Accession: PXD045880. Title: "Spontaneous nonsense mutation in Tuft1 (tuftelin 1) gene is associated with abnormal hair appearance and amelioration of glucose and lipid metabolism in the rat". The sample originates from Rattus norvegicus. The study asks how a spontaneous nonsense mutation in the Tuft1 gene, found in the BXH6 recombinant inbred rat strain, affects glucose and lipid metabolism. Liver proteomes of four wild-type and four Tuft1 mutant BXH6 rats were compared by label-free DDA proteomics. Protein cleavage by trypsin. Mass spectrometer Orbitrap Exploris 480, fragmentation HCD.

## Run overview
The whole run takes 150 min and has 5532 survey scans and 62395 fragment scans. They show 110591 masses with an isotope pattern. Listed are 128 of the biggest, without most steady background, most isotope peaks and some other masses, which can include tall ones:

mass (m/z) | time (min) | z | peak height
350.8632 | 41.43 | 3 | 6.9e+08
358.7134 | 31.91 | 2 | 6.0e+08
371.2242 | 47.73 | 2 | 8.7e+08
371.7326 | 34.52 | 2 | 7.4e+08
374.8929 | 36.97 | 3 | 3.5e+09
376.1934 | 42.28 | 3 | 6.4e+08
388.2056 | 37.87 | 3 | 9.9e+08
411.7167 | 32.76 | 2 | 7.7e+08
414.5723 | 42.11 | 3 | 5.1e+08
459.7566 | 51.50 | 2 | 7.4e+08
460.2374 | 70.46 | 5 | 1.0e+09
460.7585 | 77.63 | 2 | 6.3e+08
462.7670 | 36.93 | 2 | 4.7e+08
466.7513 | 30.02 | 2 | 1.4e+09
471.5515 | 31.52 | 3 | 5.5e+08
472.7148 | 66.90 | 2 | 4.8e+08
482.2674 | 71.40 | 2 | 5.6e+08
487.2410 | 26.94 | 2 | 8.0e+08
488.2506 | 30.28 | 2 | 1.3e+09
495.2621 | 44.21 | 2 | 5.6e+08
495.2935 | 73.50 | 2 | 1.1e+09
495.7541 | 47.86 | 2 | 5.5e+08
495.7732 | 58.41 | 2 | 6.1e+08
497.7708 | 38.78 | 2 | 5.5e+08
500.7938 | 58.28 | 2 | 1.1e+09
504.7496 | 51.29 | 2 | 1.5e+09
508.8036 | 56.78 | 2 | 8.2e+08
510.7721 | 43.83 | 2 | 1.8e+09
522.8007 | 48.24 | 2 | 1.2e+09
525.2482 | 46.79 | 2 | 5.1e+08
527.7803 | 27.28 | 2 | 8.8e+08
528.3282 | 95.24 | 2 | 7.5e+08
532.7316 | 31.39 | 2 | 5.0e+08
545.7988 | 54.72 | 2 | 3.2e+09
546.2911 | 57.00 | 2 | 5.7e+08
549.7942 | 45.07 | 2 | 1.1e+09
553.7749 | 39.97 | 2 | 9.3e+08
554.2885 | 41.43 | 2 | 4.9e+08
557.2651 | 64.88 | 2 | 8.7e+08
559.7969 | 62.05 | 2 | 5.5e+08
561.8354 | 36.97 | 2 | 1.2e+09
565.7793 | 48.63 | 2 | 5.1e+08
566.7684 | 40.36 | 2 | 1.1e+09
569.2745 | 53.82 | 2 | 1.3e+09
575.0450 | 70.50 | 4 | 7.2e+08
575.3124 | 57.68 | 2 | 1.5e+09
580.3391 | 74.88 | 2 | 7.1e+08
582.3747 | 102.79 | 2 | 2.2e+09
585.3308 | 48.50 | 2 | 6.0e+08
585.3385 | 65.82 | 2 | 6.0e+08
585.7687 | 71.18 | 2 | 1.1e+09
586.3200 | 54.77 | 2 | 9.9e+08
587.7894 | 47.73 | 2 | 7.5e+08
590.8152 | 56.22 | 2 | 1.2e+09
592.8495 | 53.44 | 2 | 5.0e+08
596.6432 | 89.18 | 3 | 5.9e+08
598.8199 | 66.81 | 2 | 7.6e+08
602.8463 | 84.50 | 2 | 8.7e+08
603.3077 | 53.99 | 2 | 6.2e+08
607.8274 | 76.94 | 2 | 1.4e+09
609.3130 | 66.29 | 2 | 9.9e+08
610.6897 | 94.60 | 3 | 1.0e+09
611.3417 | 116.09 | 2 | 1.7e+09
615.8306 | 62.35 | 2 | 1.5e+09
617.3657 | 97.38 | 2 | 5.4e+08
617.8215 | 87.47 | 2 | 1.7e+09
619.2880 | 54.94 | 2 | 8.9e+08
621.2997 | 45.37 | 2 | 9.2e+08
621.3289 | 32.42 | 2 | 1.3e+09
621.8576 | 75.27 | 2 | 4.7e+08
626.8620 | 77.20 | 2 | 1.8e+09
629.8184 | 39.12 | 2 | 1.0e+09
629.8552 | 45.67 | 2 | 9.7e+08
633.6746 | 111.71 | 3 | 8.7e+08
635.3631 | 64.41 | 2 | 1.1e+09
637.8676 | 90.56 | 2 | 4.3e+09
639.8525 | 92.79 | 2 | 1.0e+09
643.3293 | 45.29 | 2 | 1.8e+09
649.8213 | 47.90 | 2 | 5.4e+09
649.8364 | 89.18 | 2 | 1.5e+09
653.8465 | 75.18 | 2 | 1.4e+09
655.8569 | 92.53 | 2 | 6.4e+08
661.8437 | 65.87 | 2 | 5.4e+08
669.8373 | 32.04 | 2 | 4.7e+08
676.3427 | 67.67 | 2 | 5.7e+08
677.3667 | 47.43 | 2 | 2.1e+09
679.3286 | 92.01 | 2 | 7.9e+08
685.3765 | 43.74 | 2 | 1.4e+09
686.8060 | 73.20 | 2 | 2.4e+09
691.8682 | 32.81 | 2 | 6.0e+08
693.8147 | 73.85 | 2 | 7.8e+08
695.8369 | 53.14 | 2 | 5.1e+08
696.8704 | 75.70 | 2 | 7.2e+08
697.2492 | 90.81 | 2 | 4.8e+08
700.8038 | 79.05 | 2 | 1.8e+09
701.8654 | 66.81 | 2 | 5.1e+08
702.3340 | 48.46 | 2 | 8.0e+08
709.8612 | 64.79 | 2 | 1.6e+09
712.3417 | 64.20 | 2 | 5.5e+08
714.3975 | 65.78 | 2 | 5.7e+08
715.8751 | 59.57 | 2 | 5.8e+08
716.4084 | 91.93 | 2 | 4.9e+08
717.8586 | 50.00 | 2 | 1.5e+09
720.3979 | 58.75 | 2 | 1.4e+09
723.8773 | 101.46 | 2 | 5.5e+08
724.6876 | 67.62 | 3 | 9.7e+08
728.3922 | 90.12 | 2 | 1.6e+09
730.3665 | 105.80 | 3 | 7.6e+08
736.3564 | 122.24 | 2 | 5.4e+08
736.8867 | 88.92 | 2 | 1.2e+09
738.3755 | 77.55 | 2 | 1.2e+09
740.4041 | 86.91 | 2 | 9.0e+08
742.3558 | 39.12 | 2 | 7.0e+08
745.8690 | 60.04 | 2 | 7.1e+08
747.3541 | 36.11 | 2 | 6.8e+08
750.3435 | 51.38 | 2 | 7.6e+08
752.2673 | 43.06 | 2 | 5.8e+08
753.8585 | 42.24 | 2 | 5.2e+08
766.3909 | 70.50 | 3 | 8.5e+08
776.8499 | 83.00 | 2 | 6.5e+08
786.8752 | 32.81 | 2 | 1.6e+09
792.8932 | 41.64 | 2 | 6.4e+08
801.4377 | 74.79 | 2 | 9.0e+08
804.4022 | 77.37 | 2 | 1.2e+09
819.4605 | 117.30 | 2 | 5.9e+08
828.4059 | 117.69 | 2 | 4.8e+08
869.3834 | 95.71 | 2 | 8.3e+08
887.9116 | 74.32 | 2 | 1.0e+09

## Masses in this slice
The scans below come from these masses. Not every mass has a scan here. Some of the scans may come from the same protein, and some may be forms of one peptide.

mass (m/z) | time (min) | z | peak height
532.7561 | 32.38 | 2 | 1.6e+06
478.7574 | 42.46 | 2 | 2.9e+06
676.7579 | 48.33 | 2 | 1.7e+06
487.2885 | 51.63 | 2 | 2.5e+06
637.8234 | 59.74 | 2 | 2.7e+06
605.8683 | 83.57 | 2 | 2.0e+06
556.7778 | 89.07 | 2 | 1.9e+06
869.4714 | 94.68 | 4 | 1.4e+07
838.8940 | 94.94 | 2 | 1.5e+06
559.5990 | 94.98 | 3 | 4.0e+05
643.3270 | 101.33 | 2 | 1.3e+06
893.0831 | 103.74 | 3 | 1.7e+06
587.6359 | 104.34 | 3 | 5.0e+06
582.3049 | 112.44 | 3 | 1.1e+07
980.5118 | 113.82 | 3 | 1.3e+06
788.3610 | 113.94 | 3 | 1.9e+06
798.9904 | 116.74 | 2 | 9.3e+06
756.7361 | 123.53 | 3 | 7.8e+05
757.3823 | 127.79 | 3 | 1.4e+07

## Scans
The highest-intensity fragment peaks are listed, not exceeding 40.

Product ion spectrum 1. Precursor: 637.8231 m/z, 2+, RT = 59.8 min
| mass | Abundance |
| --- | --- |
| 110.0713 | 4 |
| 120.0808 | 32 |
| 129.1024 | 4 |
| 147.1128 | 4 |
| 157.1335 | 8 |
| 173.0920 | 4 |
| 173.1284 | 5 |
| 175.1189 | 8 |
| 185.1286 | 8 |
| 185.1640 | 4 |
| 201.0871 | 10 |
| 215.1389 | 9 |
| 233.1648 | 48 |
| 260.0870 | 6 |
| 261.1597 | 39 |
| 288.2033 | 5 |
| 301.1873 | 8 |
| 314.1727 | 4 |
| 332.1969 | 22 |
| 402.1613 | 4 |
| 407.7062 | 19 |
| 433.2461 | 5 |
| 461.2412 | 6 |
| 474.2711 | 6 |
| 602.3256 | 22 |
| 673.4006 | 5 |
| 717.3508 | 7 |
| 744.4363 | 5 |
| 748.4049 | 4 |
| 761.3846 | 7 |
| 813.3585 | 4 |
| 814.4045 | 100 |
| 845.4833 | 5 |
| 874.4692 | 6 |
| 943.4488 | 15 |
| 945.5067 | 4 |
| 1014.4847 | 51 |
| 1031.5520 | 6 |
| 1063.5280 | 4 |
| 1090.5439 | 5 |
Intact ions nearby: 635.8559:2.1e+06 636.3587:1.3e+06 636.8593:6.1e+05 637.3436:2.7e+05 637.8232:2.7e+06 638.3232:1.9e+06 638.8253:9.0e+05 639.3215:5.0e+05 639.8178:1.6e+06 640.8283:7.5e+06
Matched peaks: y1+ at 175.1189; y2+ at 288.2033; y4+ at 474.2711; y6+ at 602.3256; y7+ at 717.3508; y8+ at 814.4045; y8++ at 407.7062; y9+ at 943.4488; y10+ at 1014.4847; b2+ at 261.1597; b3+ at 332.1969; b4+ at 461.2412; a2+ at 233.1648; a4+ at 433.2461; internal-LA-CO at 157.1335; internal-AE-CO at 173.0920; internal-LA at 185.1286; internal-AE at 201.0871; internal-LAE at 314.1727; imm. F at 120.0808
Best match: FLAEPDGAGELR [0.99]
Source protein: Kelch-like family member 40 (Klhl40, D4AA43)

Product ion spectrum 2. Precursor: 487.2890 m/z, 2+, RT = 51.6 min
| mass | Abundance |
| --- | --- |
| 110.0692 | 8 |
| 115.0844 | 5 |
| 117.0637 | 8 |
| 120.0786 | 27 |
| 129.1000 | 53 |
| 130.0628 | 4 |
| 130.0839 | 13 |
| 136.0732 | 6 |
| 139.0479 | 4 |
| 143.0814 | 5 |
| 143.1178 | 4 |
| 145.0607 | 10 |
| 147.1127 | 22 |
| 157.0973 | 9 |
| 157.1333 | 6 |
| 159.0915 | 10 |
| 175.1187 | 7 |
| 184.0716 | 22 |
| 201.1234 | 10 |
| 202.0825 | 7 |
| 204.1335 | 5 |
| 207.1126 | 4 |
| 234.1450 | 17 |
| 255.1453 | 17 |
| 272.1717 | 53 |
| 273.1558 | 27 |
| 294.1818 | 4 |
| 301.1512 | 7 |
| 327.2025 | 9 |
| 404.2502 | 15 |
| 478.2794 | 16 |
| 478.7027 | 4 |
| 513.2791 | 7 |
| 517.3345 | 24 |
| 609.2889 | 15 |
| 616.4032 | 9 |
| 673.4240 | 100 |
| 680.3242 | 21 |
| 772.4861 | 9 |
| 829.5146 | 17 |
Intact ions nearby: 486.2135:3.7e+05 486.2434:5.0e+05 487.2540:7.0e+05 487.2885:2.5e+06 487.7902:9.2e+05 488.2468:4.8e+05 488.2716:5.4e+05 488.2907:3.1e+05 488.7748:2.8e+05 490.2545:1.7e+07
Matched peaks: y1+ at 147.1127; y2+ at 234.1450; y4+ at 404.2502; y5+ at 517.3345; y6+ at 616.4032; y7+ at 673.4240; y8+ at 772.4861; y9+ at 829.5146; b2+ at 145.0607; b3+ at 202.0825; b4+ at 301.1512; y1-NH3+ at 130.0839; b3-H2O+ at 184.0716; a2+ at 117.0637; a4+ at 273.1558; prec-H2O++ at 478.2794; internal-GV at 157.0973; internal-IS at 201.1234; internal-GVLG at 327.2025
Best match: GSGVGVLGISK [0.99]
Source protein: a variant or close relative of Acyl-coenzyme A thioesterase 1 (Acot1, O88267)

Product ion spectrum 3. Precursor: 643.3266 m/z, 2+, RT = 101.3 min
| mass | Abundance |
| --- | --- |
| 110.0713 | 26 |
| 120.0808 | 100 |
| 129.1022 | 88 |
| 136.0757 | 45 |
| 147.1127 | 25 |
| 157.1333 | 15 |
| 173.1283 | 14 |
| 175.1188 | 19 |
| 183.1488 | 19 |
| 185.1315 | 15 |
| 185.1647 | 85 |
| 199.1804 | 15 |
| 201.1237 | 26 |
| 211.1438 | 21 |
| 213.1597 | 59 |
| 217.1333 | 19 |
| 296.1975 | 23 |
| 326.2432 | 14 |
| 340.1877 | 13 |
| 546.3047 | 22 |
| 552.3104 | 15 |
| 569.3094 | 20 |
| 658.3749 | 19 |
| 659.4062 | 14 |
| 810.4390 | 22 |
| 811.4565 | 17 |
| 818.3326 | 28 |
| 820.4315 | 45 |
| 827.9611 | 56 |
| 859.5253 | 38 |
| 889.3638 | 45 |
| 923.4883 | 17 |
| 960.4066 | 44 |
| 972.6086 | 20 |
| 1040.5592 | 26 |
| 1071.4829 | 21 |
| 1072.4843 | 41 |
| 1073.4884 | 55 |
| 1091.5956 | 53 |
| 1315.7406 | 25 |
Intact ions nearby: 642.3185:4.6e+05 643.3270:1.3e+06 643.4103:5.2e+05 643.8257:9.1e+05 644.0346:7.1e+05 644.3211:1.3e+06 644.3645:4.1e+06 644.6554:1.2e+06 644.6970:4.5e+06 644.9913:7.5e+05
Matched peaks: y1+ at 175.1188; y6+ at 818.3326; y7+ at 889.3638; y8+ at 960.4066; y9+ at 1073.4884; b2+ at 213.1597; b3+ at 326.2432; a2+ at 185.1647; imm. F at 120.0808; imm. Y at 136.0757
Best match: LVLAAC(+45.99)SPYFR [0.99]
Source protein: Kelch-like family member 40 (Klhl40, D4AA43)

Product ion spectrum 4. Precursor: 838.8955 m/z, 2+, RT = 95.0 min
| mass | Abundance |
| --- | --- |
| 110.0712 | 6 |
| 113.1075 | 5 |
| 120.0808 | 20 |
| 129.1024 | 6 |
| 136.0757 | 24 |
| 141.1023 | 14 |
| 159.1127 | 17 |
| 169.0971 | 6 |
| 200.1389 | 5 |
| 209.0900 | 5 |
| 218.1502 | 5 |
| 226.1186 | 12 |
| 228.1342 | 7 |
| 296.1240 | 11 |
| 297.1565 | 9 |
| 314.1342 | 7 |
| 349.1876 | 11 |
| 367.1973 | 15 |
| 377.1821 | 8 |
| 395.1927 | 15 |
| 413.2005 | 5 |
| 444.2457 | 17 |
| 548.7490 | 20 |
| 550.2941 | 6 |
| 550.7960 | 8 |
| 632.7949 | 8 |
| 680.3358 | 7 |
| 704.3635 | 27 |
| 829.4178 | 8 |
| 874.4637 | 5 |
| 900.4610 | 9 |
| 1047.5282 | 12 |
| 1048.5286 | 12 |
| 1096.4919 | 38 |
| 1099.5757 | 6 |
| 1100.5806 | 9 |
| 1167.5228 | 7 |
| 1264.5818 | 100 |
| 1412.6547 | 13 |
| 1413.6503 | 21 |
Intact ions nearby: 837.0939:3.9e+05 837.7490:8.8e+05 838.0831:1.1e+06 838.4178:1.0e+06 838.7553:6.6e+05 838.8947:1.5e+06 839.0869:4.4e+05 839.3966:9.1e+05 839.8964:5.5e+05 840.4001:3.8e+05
Matched peaks: y6+ at 680.3358; y10+ at 1096.4919; y10++ at 548.7490; y11+ at 1167.5228; y12+ at 1264.5818; y12++ at 632.7949; b3+ at 314.1342; b4+ at 413.2005; b2-H2O+ at 209.0900; b3-H2O+ at 296.1240; b4-H2O+ at 395.1927; internal-PA-CO at 141.1023; internal-PA at 169.0971; internal-SAAF at 377.1821; imm. F at 120.0808
Best match: EPSVPAPC(+45.99)AVSAAFER [0.90]
Source protein: La ribonucleoprotein 4B (Larp4b, A0A8I6AUI4)

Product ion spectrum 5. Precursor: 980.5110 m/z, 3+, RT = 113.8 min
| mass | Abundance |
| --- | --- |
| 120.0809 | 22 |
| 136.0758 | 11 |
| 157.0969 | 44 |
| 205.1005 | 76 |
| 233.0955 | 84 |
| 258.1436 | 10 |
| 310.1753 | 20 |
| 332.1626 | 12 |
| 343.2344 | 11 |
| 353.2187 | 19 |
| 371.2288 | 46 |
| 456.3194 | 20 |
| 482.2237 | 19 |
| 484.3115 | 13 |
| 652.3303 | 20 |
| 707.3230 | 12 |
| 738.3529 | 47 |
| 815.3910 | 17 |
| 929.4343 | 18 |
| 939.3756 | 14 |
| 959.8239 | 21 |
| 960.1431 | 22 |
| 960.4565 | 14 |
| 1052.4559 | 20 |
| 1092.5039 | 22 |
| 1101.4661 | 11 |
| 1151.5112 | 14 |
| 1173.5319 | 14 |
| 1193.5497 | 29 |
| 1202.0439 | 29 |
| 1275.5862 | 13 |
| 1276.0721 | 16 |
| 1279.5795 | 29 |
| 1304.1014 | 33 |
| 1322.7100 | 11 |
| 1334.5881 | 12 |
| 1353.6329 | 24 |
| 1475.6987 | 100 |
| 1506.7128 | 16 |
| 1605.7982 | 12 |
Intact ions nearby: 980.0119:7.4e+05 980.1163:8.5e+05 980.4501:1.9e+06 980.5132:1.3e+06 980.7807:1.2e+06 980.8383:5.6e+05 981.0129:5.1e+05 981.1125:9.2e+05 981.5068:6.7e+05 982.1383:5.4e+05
Matched peaks: y7+ at 707.3230; y12+ at 1334.5881; b13+ at 1322.7100; imm. F at 120.0809
Best match: AFLTGPHISVADLVAITELM(+15.99)HPVSAGC(+45.99)K [0.60]
Source protein: glutathione transferase (Gstt3, A0A8I6GKZ0), if the peptide is right

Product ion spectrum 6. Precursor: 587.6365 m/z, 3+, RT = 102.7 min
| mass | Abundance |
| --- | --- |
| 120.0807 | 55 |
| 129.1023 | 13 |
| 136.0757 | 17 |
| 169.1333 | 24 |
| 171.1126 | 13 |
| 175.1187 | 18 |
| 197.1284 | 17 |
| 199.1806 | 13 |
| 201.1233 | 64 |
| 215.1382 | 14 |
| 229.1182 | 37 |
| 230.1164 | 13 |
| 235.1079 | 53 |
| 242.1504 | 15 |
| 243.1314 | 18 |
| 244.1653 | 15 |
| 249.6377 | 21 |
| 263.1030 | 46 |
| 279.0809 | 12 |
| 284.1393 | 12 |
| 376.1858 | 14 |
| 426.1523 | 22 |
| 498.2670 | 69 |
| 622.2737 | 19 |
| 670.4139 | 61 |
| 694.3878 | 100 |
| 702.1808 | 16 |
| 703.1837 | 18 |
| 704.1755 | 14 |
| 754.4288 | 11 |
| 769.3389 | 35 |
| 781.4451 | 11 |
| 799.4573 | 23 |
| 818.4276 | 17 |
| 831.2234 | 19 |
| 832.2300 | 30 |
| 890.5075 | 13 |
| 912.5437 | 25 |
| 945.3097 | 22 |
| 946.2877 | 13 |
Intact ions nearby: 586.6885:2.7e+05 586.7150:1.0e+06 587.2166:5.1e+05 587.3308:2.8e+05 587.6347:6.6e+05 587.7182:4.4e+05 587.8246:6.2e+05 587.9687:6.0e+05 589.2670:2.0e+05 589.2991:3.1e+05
Matched peaks: y1+ at 175.1187; y4+ at 498.2670; y4++ at 249.6377; y6+ at 694.3878; b2+ at 279.0809; b3+ at 426.1523; b5+ at 622.2737; b6+ at 769.3389; b7-CH4SO+ at 818.4276; imm. F at 120.0807
Best match: M(+15.99)MFPVFLGQPVPPER [0.55]; or MM(+15.99)FPVFLGQPVPPER [0.40]
These differ only in where the modification sits.
Source protein: glutathione transferase (Gstt3, A0A8I6GKZ0)

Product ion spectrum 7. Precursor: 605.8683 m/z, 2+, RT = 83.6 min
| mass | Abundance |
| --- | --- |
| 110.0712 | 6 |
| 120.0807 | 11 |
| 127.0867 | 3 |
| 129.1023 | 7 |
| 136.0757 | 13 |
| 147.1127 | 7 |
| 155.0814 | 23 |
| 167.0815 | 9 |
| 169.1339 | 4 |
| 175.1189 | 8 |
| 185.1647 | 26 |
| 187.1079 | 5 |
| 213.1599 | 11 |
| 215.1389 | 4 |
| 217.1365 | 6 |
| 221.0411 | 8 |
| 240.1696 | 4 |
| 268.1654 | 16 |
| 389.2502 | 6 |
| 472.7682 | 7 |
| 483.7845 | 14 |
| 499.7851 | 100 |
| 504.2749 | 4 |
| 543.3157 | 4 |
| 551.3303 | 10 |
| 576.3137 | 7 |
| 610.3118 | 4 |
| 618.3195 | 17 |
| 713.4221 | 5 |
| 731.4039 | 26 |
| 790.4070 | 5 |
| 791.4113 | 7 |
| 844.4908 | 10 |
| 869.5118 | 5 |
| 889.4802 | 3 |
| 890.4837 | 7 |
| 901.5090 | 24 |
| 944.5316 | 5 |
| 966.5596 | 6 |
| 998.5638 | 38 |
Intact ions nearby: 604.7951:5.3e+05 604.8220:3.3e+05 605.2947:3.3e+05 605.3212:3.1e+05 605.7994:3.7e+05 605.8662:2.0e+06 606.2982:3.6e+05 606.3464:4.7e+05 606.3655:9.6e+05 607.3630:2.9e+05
Matched peaks: y1+ at 175.1189; y3+ at 389.2502; y4+ at 504.2749; y5+ at 618.3195; y6+ at 731.4039; y7+ at 844.4908; y8+ at 901.5090; y9+ at 998.5638; y9++ at 499.7851; b2+ at 213.1599; a2+ at 185.1647; internal-PG-CO at 127.0867; internal-PG at 155.0814; internal-TL at 215.1389; internal-LPG at 268.1654
Best match: VLPGILNDTLR [0.90]
Source protein: Kelch-like family member 40 (Klhl40, D4AA43)

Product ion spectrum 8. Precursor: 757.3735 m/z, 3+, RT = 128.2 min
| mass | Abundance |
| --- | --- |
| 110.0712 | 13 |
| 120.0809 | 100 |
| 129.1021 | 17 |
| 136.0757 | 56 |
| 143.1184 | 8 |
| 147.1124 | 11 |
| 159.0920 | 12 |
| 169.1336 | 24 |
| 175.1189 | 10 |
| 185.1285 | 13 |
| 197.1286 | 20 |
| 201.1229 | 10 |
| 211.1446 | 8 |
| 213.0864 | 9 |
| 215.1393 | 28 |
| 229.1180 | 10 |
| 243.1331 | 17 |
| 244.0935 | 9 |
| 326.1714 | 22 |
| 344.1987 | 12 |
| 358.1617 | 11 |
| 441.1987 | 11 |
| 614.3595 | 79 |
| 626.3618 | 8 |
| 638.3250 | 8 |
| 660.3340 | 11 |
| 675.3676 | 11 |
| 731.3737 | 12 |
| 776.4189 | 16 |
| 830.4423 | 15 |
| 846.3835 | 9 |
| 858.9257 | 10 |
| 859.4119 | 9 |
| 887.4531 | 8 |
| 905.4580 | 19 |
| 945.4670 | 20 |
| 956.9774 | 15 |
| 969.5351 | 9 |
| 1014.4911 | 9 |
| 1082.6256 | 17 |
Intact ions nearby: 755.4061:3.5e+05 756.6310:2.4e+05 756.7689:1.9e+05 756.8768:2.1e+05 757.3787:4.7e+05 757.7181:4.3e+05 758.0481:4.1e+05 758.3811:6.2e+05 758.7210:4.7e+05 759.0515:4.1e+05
Matched peaks: y1+ at 147.1124; y6+ at 626.3618; y9+ at 969.5351; y10+ at 1082.6256; y15++ at 858.9257; y17++ at 956.9774; y17+++ at 638.3250; y18++ at 1014.4911; b2+ at 243.1331; b3+ at 358.1617; y1-H2O+ at 129.1021; y4-NH3++ at 201.1229; a2+ at 215.1393; internal-EDPV at 441.1987; imm. H at 110.0712
Best match: LEDPVC(+45.99)ENEILETLHAIASK [0.90]
Source protein: Glycine cleavage system P protein (Gldc, D4A5Q9)

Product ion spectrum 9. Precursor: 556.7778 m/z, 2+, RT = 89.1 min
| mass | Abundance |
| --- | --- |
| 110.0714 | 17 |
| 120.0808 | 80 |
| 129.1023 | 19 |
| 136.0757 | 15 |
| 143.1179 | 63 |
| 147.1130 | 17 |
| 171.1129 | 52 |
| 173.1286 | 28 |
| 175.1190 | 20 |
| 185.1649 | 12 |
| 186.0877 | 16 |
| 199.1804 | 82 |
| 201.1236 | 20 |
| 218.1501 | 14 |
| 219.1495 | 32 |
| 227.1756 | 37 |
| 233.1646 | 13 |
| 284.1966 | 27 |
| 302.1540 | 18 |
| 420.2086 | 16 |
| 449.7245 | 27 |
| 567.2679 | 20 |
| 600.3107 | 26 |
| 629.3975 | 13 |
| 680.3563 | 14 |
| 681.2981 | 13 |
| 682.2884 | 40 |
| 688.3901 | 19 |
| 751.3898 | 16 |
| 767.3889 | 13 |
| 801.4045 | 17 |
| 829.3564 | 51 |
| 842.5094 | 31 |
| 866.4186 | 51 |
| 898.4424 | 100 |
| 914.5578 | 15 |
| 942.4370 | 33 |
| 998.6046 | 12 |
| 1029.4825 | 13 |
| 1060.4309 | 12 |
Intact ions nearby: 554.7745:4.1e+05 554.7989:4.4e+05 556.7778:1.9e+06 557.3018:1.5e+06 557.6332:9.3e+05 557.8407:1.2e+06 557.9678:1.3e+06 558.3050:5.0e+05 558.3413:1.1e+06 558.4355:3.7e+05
Matched peaks: y1+ at 147.1130; y4+ at 420.2086; y6+ at 682.2884; y7+ at 829.3564; y8+ at 942.4370; b2+ at 171.1129; b3+ at 284.1966; y1-H2O+ at 129.1023; a2+ at 143.1179; imm. F at 120.0808
Best match: AVIFC(+45.99)LSADK [0.98]
Source protein: Destrin (Dstn, Q7M0E3)

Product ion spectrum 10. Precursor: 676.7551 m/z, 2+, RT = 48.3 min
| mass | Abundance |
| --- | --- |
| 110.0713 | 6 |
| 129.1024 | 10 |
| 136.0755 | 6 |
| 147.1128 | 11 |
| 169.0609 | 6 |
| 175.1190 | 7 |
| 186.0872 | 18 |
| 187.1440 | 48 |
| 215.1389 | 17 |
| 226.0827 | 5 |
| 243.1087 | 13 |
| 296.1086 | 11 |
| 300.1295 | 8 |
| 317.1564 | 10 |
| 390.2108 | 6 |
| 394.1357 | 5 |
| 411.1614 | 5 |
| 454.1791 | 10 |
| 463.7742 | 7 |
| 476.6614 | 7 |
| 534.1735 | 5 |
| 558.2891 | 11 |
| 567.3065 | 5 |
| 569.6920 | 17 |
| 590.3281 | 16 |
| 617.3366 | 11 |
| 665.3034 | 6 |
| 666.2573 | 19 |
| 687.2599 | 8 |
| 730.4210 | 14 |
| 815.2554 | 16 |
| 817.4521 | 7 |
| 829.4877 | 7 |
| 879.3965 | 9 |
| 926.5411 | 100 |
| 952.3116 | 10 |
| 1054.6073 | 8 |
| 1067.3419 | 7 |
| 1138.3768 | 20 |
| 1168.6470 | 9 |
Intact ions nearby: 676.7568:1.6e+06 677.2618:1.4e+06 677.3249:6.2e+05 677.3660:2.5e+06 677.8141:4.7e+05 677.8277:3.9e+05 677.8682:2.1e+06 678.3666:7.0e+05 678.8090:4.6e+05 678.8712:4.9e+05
Matched peaks: y1+ at 147.1128; y2+ at 296.1086; y4+ at 454.1791; y6+ at 666.2573; y7+ at 815.2554; y8+ at 952.3116; y8++ at 476.6614; y9+ at 1067.3419; y9++ at 534.1735; y10+ at 1138.3768; y10++ at 569.6920; b2+ at 215.1389; b6+ at 687.2599; y1-H2O+ at 129.1024; a2+ at 187.1440; imm. H at 110.0713
Best match: TIADHC(+45.99)PDSAC(+45.99)K [0.90]
Source protein: Catenin alpha-1 (Ctnna1, Q5U302)
Looks chimeric with: GQNQPVLNITNR (2+, m/z 677.37): y1+ at 175.1190; b2+ at 186.0872; b3+ at 300.1295; y3+ at 390.2108; y5+ at 617.3366; y6+ at 730.4210; y7+ at 829.4877; y8+ at 926.5411; y10+ at 1168.6470

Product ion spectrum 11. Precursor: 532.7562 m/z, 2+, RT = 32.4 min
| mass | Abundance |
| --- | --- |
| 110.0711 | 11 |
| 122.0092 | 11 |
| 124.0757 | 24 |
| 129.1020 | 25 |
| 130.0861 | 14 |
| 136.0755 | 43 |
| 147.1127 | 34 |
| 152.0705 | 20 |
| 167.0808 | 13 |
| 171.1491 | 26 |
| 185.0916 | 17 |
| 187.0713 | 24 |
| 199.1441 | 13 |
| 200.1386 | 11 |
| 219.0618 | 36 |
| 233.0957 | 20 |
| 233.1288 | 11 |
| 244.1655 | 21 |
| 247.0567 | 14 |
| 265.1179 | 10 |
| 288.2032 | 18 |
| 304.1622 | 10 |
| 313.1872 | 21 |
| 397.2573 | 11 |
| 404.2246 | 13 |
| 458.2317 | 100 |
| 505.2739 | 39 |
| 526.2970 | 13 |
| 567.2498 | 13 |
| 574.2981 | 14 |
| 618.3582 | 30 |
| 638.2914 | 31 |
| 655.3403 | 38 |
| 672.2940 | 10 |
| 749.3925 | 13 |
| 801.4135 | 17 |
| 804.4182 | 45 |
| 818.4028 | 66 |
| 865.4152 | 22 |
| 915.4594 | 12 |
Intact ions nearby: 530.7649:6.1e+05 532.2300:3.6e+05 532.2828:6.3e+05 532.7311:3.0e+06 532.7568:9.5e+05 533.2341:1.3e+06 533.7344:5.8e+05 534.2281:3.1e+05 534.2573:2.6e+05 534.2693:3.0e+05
Matched peaks: y3+ at 404.2246; y4+ at 505.2739; y5+ at 618.3582; y7+ at 804.4182; a2+ at 233.0957
Best match: EMGELTQTR [0.99]
Source protein: 6-phosphofructo-2-kinase/fructose-2,6-bisphosphatase 1 (Pfkfb1, P07953)
Looks chimeric with: C(+45.99)PYEEHIK (2+, m/z 532.73): y1+ at 147.1127; b2+ at 247.0567; y3+ at 397.2573; y4+ at 526.2970; y5+ at 655.3403; y6+ at 818.4028; y7+ at 915.4594

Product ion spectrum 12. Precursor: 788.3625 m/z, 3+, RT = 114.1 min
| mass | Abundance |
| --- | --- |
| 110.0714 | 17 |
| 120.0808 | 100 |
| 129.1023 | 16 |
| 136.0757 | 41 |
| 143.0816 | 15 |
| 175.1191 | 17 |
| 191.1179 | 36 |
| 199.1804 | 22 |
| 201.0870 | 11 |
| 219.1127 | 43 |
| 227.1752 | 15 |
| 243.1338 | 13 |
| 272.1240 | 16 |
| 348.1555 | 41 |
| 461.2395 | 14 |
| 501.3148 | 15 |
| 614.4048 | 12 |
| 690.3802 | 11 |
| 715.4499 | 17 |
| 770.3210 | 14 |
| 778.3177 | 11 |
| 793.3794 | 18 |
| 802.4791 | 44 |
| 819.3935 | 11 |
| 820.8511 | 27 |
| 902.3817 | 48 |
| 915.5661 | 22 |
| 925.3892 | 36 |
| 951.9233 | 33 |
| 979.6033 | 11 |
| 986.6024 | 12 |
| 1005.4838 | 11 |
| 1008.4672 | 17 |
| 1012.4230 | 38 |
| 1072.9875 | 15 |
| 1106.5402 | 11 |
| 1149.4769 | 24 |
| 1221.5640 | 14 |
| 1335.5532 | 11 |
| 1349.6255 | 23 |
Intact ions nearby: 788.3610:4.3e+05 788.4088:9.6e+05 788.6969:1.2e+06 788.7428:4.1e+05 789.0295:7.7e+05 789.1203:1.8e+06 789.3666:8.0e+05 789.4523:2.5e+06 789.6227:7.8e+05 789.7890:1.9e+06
Matched peaks: y1+ at 175.1191; y7+ at 925.3892; y8+ at 1012.4230; y9+ at 1149.4769; y10+ at 1335.5532; y12++ at 770.3210; y13++ at 820.8511; y14++ at 902.3817; y15++ at 951.9233; y16++ at 1008.4672; y17++ at 1072.9875; b2+ at 219.1127; b3+ at 348.1555; b4+ at 461.2395; a2+ at 191.1179; internal-AE at 201.0870; internal-EL at 243.1338; imm. H at 110.0714; imm. F at 120.0808; imm. Y at 136.0757
Best match: FAELVYTGFWHSPEC(+45.99)EFVR [0.99]
Source protein: Argininosuccinate synthase (Ass1, P09034)

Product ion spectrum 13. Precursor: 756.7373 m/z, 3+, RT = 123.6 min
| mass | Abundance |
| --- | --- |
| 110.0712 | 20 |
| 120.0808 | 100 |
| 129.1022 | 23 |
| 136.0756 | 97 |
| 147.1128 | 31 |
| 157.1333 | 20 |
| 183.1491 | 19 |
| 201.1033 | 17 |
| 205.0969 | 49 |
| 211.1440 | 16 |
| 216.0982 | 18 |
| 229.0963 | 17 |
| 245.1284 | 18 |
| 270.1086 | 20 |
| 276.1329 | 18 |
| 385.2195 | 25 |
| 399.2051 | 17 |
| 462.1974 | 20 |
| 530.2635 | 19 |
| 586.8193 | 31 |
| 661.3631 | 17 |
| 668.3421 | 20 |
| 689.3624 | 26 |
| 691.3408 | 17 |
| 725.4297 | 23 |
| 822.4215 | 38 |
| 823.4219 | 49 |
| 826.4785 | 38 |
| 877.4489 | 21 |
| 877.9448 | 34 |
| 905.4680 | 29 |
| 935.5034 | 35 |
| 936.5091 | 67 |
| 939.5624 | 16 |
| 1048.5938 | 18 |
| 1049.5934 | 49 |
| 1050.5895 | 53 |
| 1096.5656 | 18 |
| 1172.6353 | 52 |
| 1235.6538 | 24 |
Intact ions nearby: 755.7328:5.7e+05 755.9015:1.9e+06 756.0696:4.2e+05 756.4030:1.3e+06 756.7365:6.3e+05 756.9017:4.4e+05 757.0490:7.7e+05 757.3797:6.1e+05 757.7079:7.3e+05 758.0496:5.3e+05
Matched peaks: y1+ at 147.1128; y5+ at 691.3408; y7+ at 905.4680; y10+ at 1172.6353; y10++ at 586.8193; y11++ at 668.3421; b7+ at 689.3624; y1-H2O+ at 129.1022; a7+ at 661.3631; internal-LETW at 530.2635; imm. F at 120.0808; imm. Y at 136.0756
Best match: VQSFGGIPFYPGITLETWQK [0.90]
Source protein: Macrophage-expressed gene 1 protein (Mpeg1, Q9WV57)

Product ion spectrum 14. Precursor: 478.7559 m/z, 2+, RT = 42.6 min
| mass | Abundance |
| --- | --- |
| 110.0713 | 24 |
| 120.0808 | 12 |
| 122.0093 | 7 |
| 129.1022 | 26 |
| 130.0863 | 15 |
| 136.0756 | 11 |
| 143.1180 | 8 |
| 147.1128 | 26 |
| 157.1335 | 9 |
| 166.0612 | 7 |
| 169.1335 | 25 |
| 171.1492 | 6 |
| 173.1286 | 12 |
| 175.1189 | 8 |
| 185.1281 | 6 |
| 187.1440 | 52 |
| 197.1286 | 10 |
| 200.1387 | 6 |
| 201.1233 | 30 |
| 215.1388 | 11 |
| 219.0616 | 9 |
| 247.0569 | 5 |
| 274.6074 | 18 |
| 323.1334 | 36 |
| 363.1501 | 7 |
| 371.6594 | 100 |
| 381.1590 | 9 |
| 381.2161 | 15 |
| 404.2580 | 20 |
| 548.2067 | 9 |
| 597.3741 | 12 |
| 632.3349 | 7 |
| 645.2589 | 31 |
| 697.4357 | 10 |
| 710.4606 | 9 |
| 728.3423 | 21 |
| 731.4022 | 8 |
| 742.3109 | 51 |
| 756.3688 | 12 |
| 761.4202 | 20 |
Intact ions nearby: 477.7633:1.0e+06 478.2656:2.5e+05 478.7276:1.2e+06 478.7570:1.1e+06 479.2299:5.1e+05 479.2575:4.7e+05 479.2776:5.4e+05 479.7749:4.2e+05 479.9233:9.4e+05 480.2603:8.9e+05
Matched peaks: y1+ at 147.1128; y5+ at 597.3741; y6+ at 710.4606; y7++ at 404.2580; b2+ at 247.0569; y1-H2O+ at 129.1022; y1-NH3+ at 130.0863; a1+ at 122.0093; a2+ at 219.0616; imm. H at 110.0713
Best match: C(+45.99)PLHTVLK [0.99]
Source protein: 6-phosphofructo-2-kinase/fructose-2,6-bisphosphatase 1 (Pfkfb1, P07953) (or a close relative)

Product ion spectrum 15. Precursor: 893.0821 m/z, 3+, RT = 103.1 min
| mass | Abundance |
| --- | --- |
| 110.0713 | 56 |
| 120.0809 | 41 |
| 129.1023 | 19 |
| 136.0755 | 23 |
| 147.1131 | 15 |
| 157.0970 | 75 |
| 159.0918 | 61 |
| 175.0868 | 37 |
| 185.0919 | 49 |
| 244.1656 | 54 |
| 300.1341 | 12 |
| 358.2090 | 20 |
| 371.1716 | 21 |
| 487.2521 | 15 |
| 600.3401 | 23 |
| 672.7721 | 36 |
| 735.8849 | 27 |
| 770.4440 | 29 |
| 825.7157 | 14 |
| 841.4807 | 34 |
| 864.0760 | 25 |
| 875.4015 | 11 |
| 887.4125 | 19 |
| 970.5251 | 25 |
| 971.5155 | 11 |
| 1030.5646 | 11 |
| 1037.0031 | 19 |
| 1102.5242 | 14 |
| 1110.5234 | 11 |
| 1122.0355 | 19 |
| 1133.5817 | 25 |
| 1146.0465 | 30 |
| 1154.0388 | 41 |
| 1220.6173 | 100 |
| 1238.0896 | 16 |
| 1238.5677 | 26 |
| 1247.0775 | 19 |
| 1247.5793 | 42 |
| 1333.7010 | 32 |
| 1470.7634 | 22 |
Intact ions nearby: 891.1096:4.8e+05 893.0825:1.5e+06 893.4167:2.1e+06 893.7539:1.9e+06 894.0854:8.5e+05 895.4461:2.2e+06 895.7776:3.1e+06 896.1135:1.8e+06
Matched peaks: y1+ at 147.1131; y2+ at 244.1656; y3+ at 358.2090; y4+ at 487.2521; y5+ at 600.3401; y7+ at 770.4440; y8+ at 841.4807; y9+ at 970.5251; y10+ at 1133.5817; y11+ at 1220.6173; y12+ at 1333.7010; y13+ at 1470.7634; y13++ at 735.8849; y18++ at 1037.0031; y19++ at 1110.5234; y20++ at 1154.0388; y21++ at 1247.0775; y22+++ at 864.0760; b2+ at 185.0919; b3+ at 371.1716; b11++ at 672.7721; y1-H2O+ at 129.1023; y20-CH4SO++ at 1122.0355; y21-NH3++ at 1238.5677; a2+ at 157.0970; prec-NH3+++ at 887.4125; imm. H at 110.0713; imm. Y at 136.0755; imm. W at 159.0918; y21++ M+1 at 1247.5793
Best match: SPWSM(+15.99)DENLMHISYEAGILENPK [0.95]
Source protein: Argininosuccinate synthase (Ass1, P09034)

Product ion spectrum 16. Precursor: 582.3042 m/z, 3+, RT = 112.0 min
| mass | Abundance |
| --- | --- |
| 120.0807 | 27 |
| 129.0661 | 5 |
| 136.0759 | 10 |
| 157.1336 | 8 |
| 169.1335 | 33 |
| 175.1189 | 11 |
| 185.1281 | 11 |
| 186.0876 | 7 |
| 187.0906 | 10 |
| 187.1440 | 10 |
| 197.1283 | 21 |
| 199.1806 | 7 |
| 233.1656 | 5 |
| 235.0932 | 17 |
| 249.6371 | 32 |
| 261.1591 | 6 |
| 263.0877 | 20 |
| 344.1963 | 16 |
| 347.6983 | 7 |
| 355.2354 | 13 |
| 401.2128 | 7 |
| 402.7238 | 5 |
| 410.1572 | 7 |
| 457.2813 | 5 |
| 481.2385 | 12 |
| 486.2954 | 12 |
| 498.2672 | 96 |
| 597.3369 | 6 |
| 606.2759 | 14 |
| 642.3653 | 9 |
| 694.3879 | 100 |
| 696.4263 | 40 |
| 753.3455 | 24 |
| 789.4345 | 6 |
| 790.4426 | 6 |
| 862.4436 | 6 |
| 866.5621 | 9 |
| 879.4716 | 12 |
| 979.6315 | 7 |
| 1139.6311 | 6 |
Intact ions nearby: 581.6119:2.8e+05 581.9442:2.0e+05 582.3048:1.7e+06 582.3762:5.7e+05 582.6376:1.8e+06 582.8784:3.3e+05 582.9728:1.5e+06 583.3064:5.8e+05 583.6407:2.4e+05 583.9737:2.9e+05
Matched peaks: y1+ at 175.1189; y3+ at 401.2128; y4+ at 498.2672; y4++ at 249.6371; y5+ at 597.3369; y6+ at 694.3879; y6++ at 347.6983; y8+ at 879.4716; y10+ at 1139.6311; b2+ at 263.0877; b3+ at 410.1572; b5+ at 606.2759; b6+ at 753.3455; y4-NH3+ at 481.2385; y7-H2O++ at 402.7238; y8-NH3+ at 862.4436; a2+ at 235.0932; internal-PV-CO at 169.1335; internal-GQ at 186.0876; internal-PV at 197.1283; internal-FL-CO at 233.1656; internal-FL at 261.1591; internal-FPV at 344.1963; internal-PVFL at 457.2813; internal-PVFLGQ at 642.3653; imm. F at 120.0807
Best match: MMFPVFLGQPVPPER [0.99]
Source protein: glutathione transferase (Gstt3, A0A8I6GKZ0)

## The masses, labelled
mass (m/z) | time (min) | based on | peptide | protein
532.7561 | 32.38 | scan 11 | EMGELTQTR | Pfkfb1
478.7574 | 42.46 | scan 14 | C(+45.99)PLHTVLK | Pfkfb1 (or a close relative)
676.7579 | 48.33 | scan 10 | TIADHC(+45.99)PDSAC(+45.99)K | Ctnna1
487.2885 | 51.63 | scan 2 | GSGVGVLGISK | a variant or close relative of Acot1
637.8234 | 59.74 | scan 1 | FLAEPDGAGELR | Klhl40
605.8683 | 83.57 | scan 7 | VLPGILNDTLR | Klhl40
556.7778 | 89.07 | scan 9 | AVIFC(+45.99)LSADK | Dstn
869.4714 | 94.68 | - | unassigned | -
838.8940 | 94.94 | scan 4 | EPSVPAPC(+45.99)AVSAAFER | Larp4b
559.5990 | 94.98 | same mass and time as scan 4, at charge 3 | EPSVPAPC(+45.99)AVSAAFER | Larp4b
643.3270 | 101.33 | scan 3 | LVLAAC(+45.99)SPYFR | Klhl40
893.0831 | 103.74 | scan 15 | SPWSM(+15.99)DENLMHISYEAGILENPK | Ass1
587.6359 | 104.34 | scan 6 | M(+15.99)MFPVFLGQPVPPER (site uncertain) | Gstt3
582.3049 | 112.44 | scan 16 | MMFPVFLGQPVPPER | Gstt3
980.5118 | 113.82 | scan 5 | AFLTGPHISVADLVAITELM(+15.99)HPVSAGC(+45.99)K (uncertain) | Gstt3, if the peptide is right
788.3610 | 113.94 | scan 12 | FAELVYTGFWHSPEC(+45.99)EFVR | Ass1
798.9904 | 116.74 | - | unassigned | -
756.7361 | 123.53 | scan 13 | VQSFGGIPFYPGITLETWQK | Mpeg1
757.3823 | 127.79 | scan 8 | LEDPVC(+45.99)ENEILETLHAIASK | Gldc

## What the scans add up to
- Scans 1, 3 and 7: 3 peptides of Kelch-like family member 40 (Klhl40, D4AA43). These scans cover residues 49-59, 62-73 and 301-311 of its 621 residues.
- Scans 11 and 14: 2 peptides of 6-phosphofructo-2-kinase/fructose-2,6-bisphosphatase 1 (Pfkfb1, P07953). These scans cover residues 4-12 and 417-424 of its 471 residues. 1 of the peptides could also come from a close relative.
- Scans 12 and 15: 2 peptides of Argininosuccinate synthase (Ass1, P09034). These scans cover residues 177-199 and 317-335 of its 412 residues.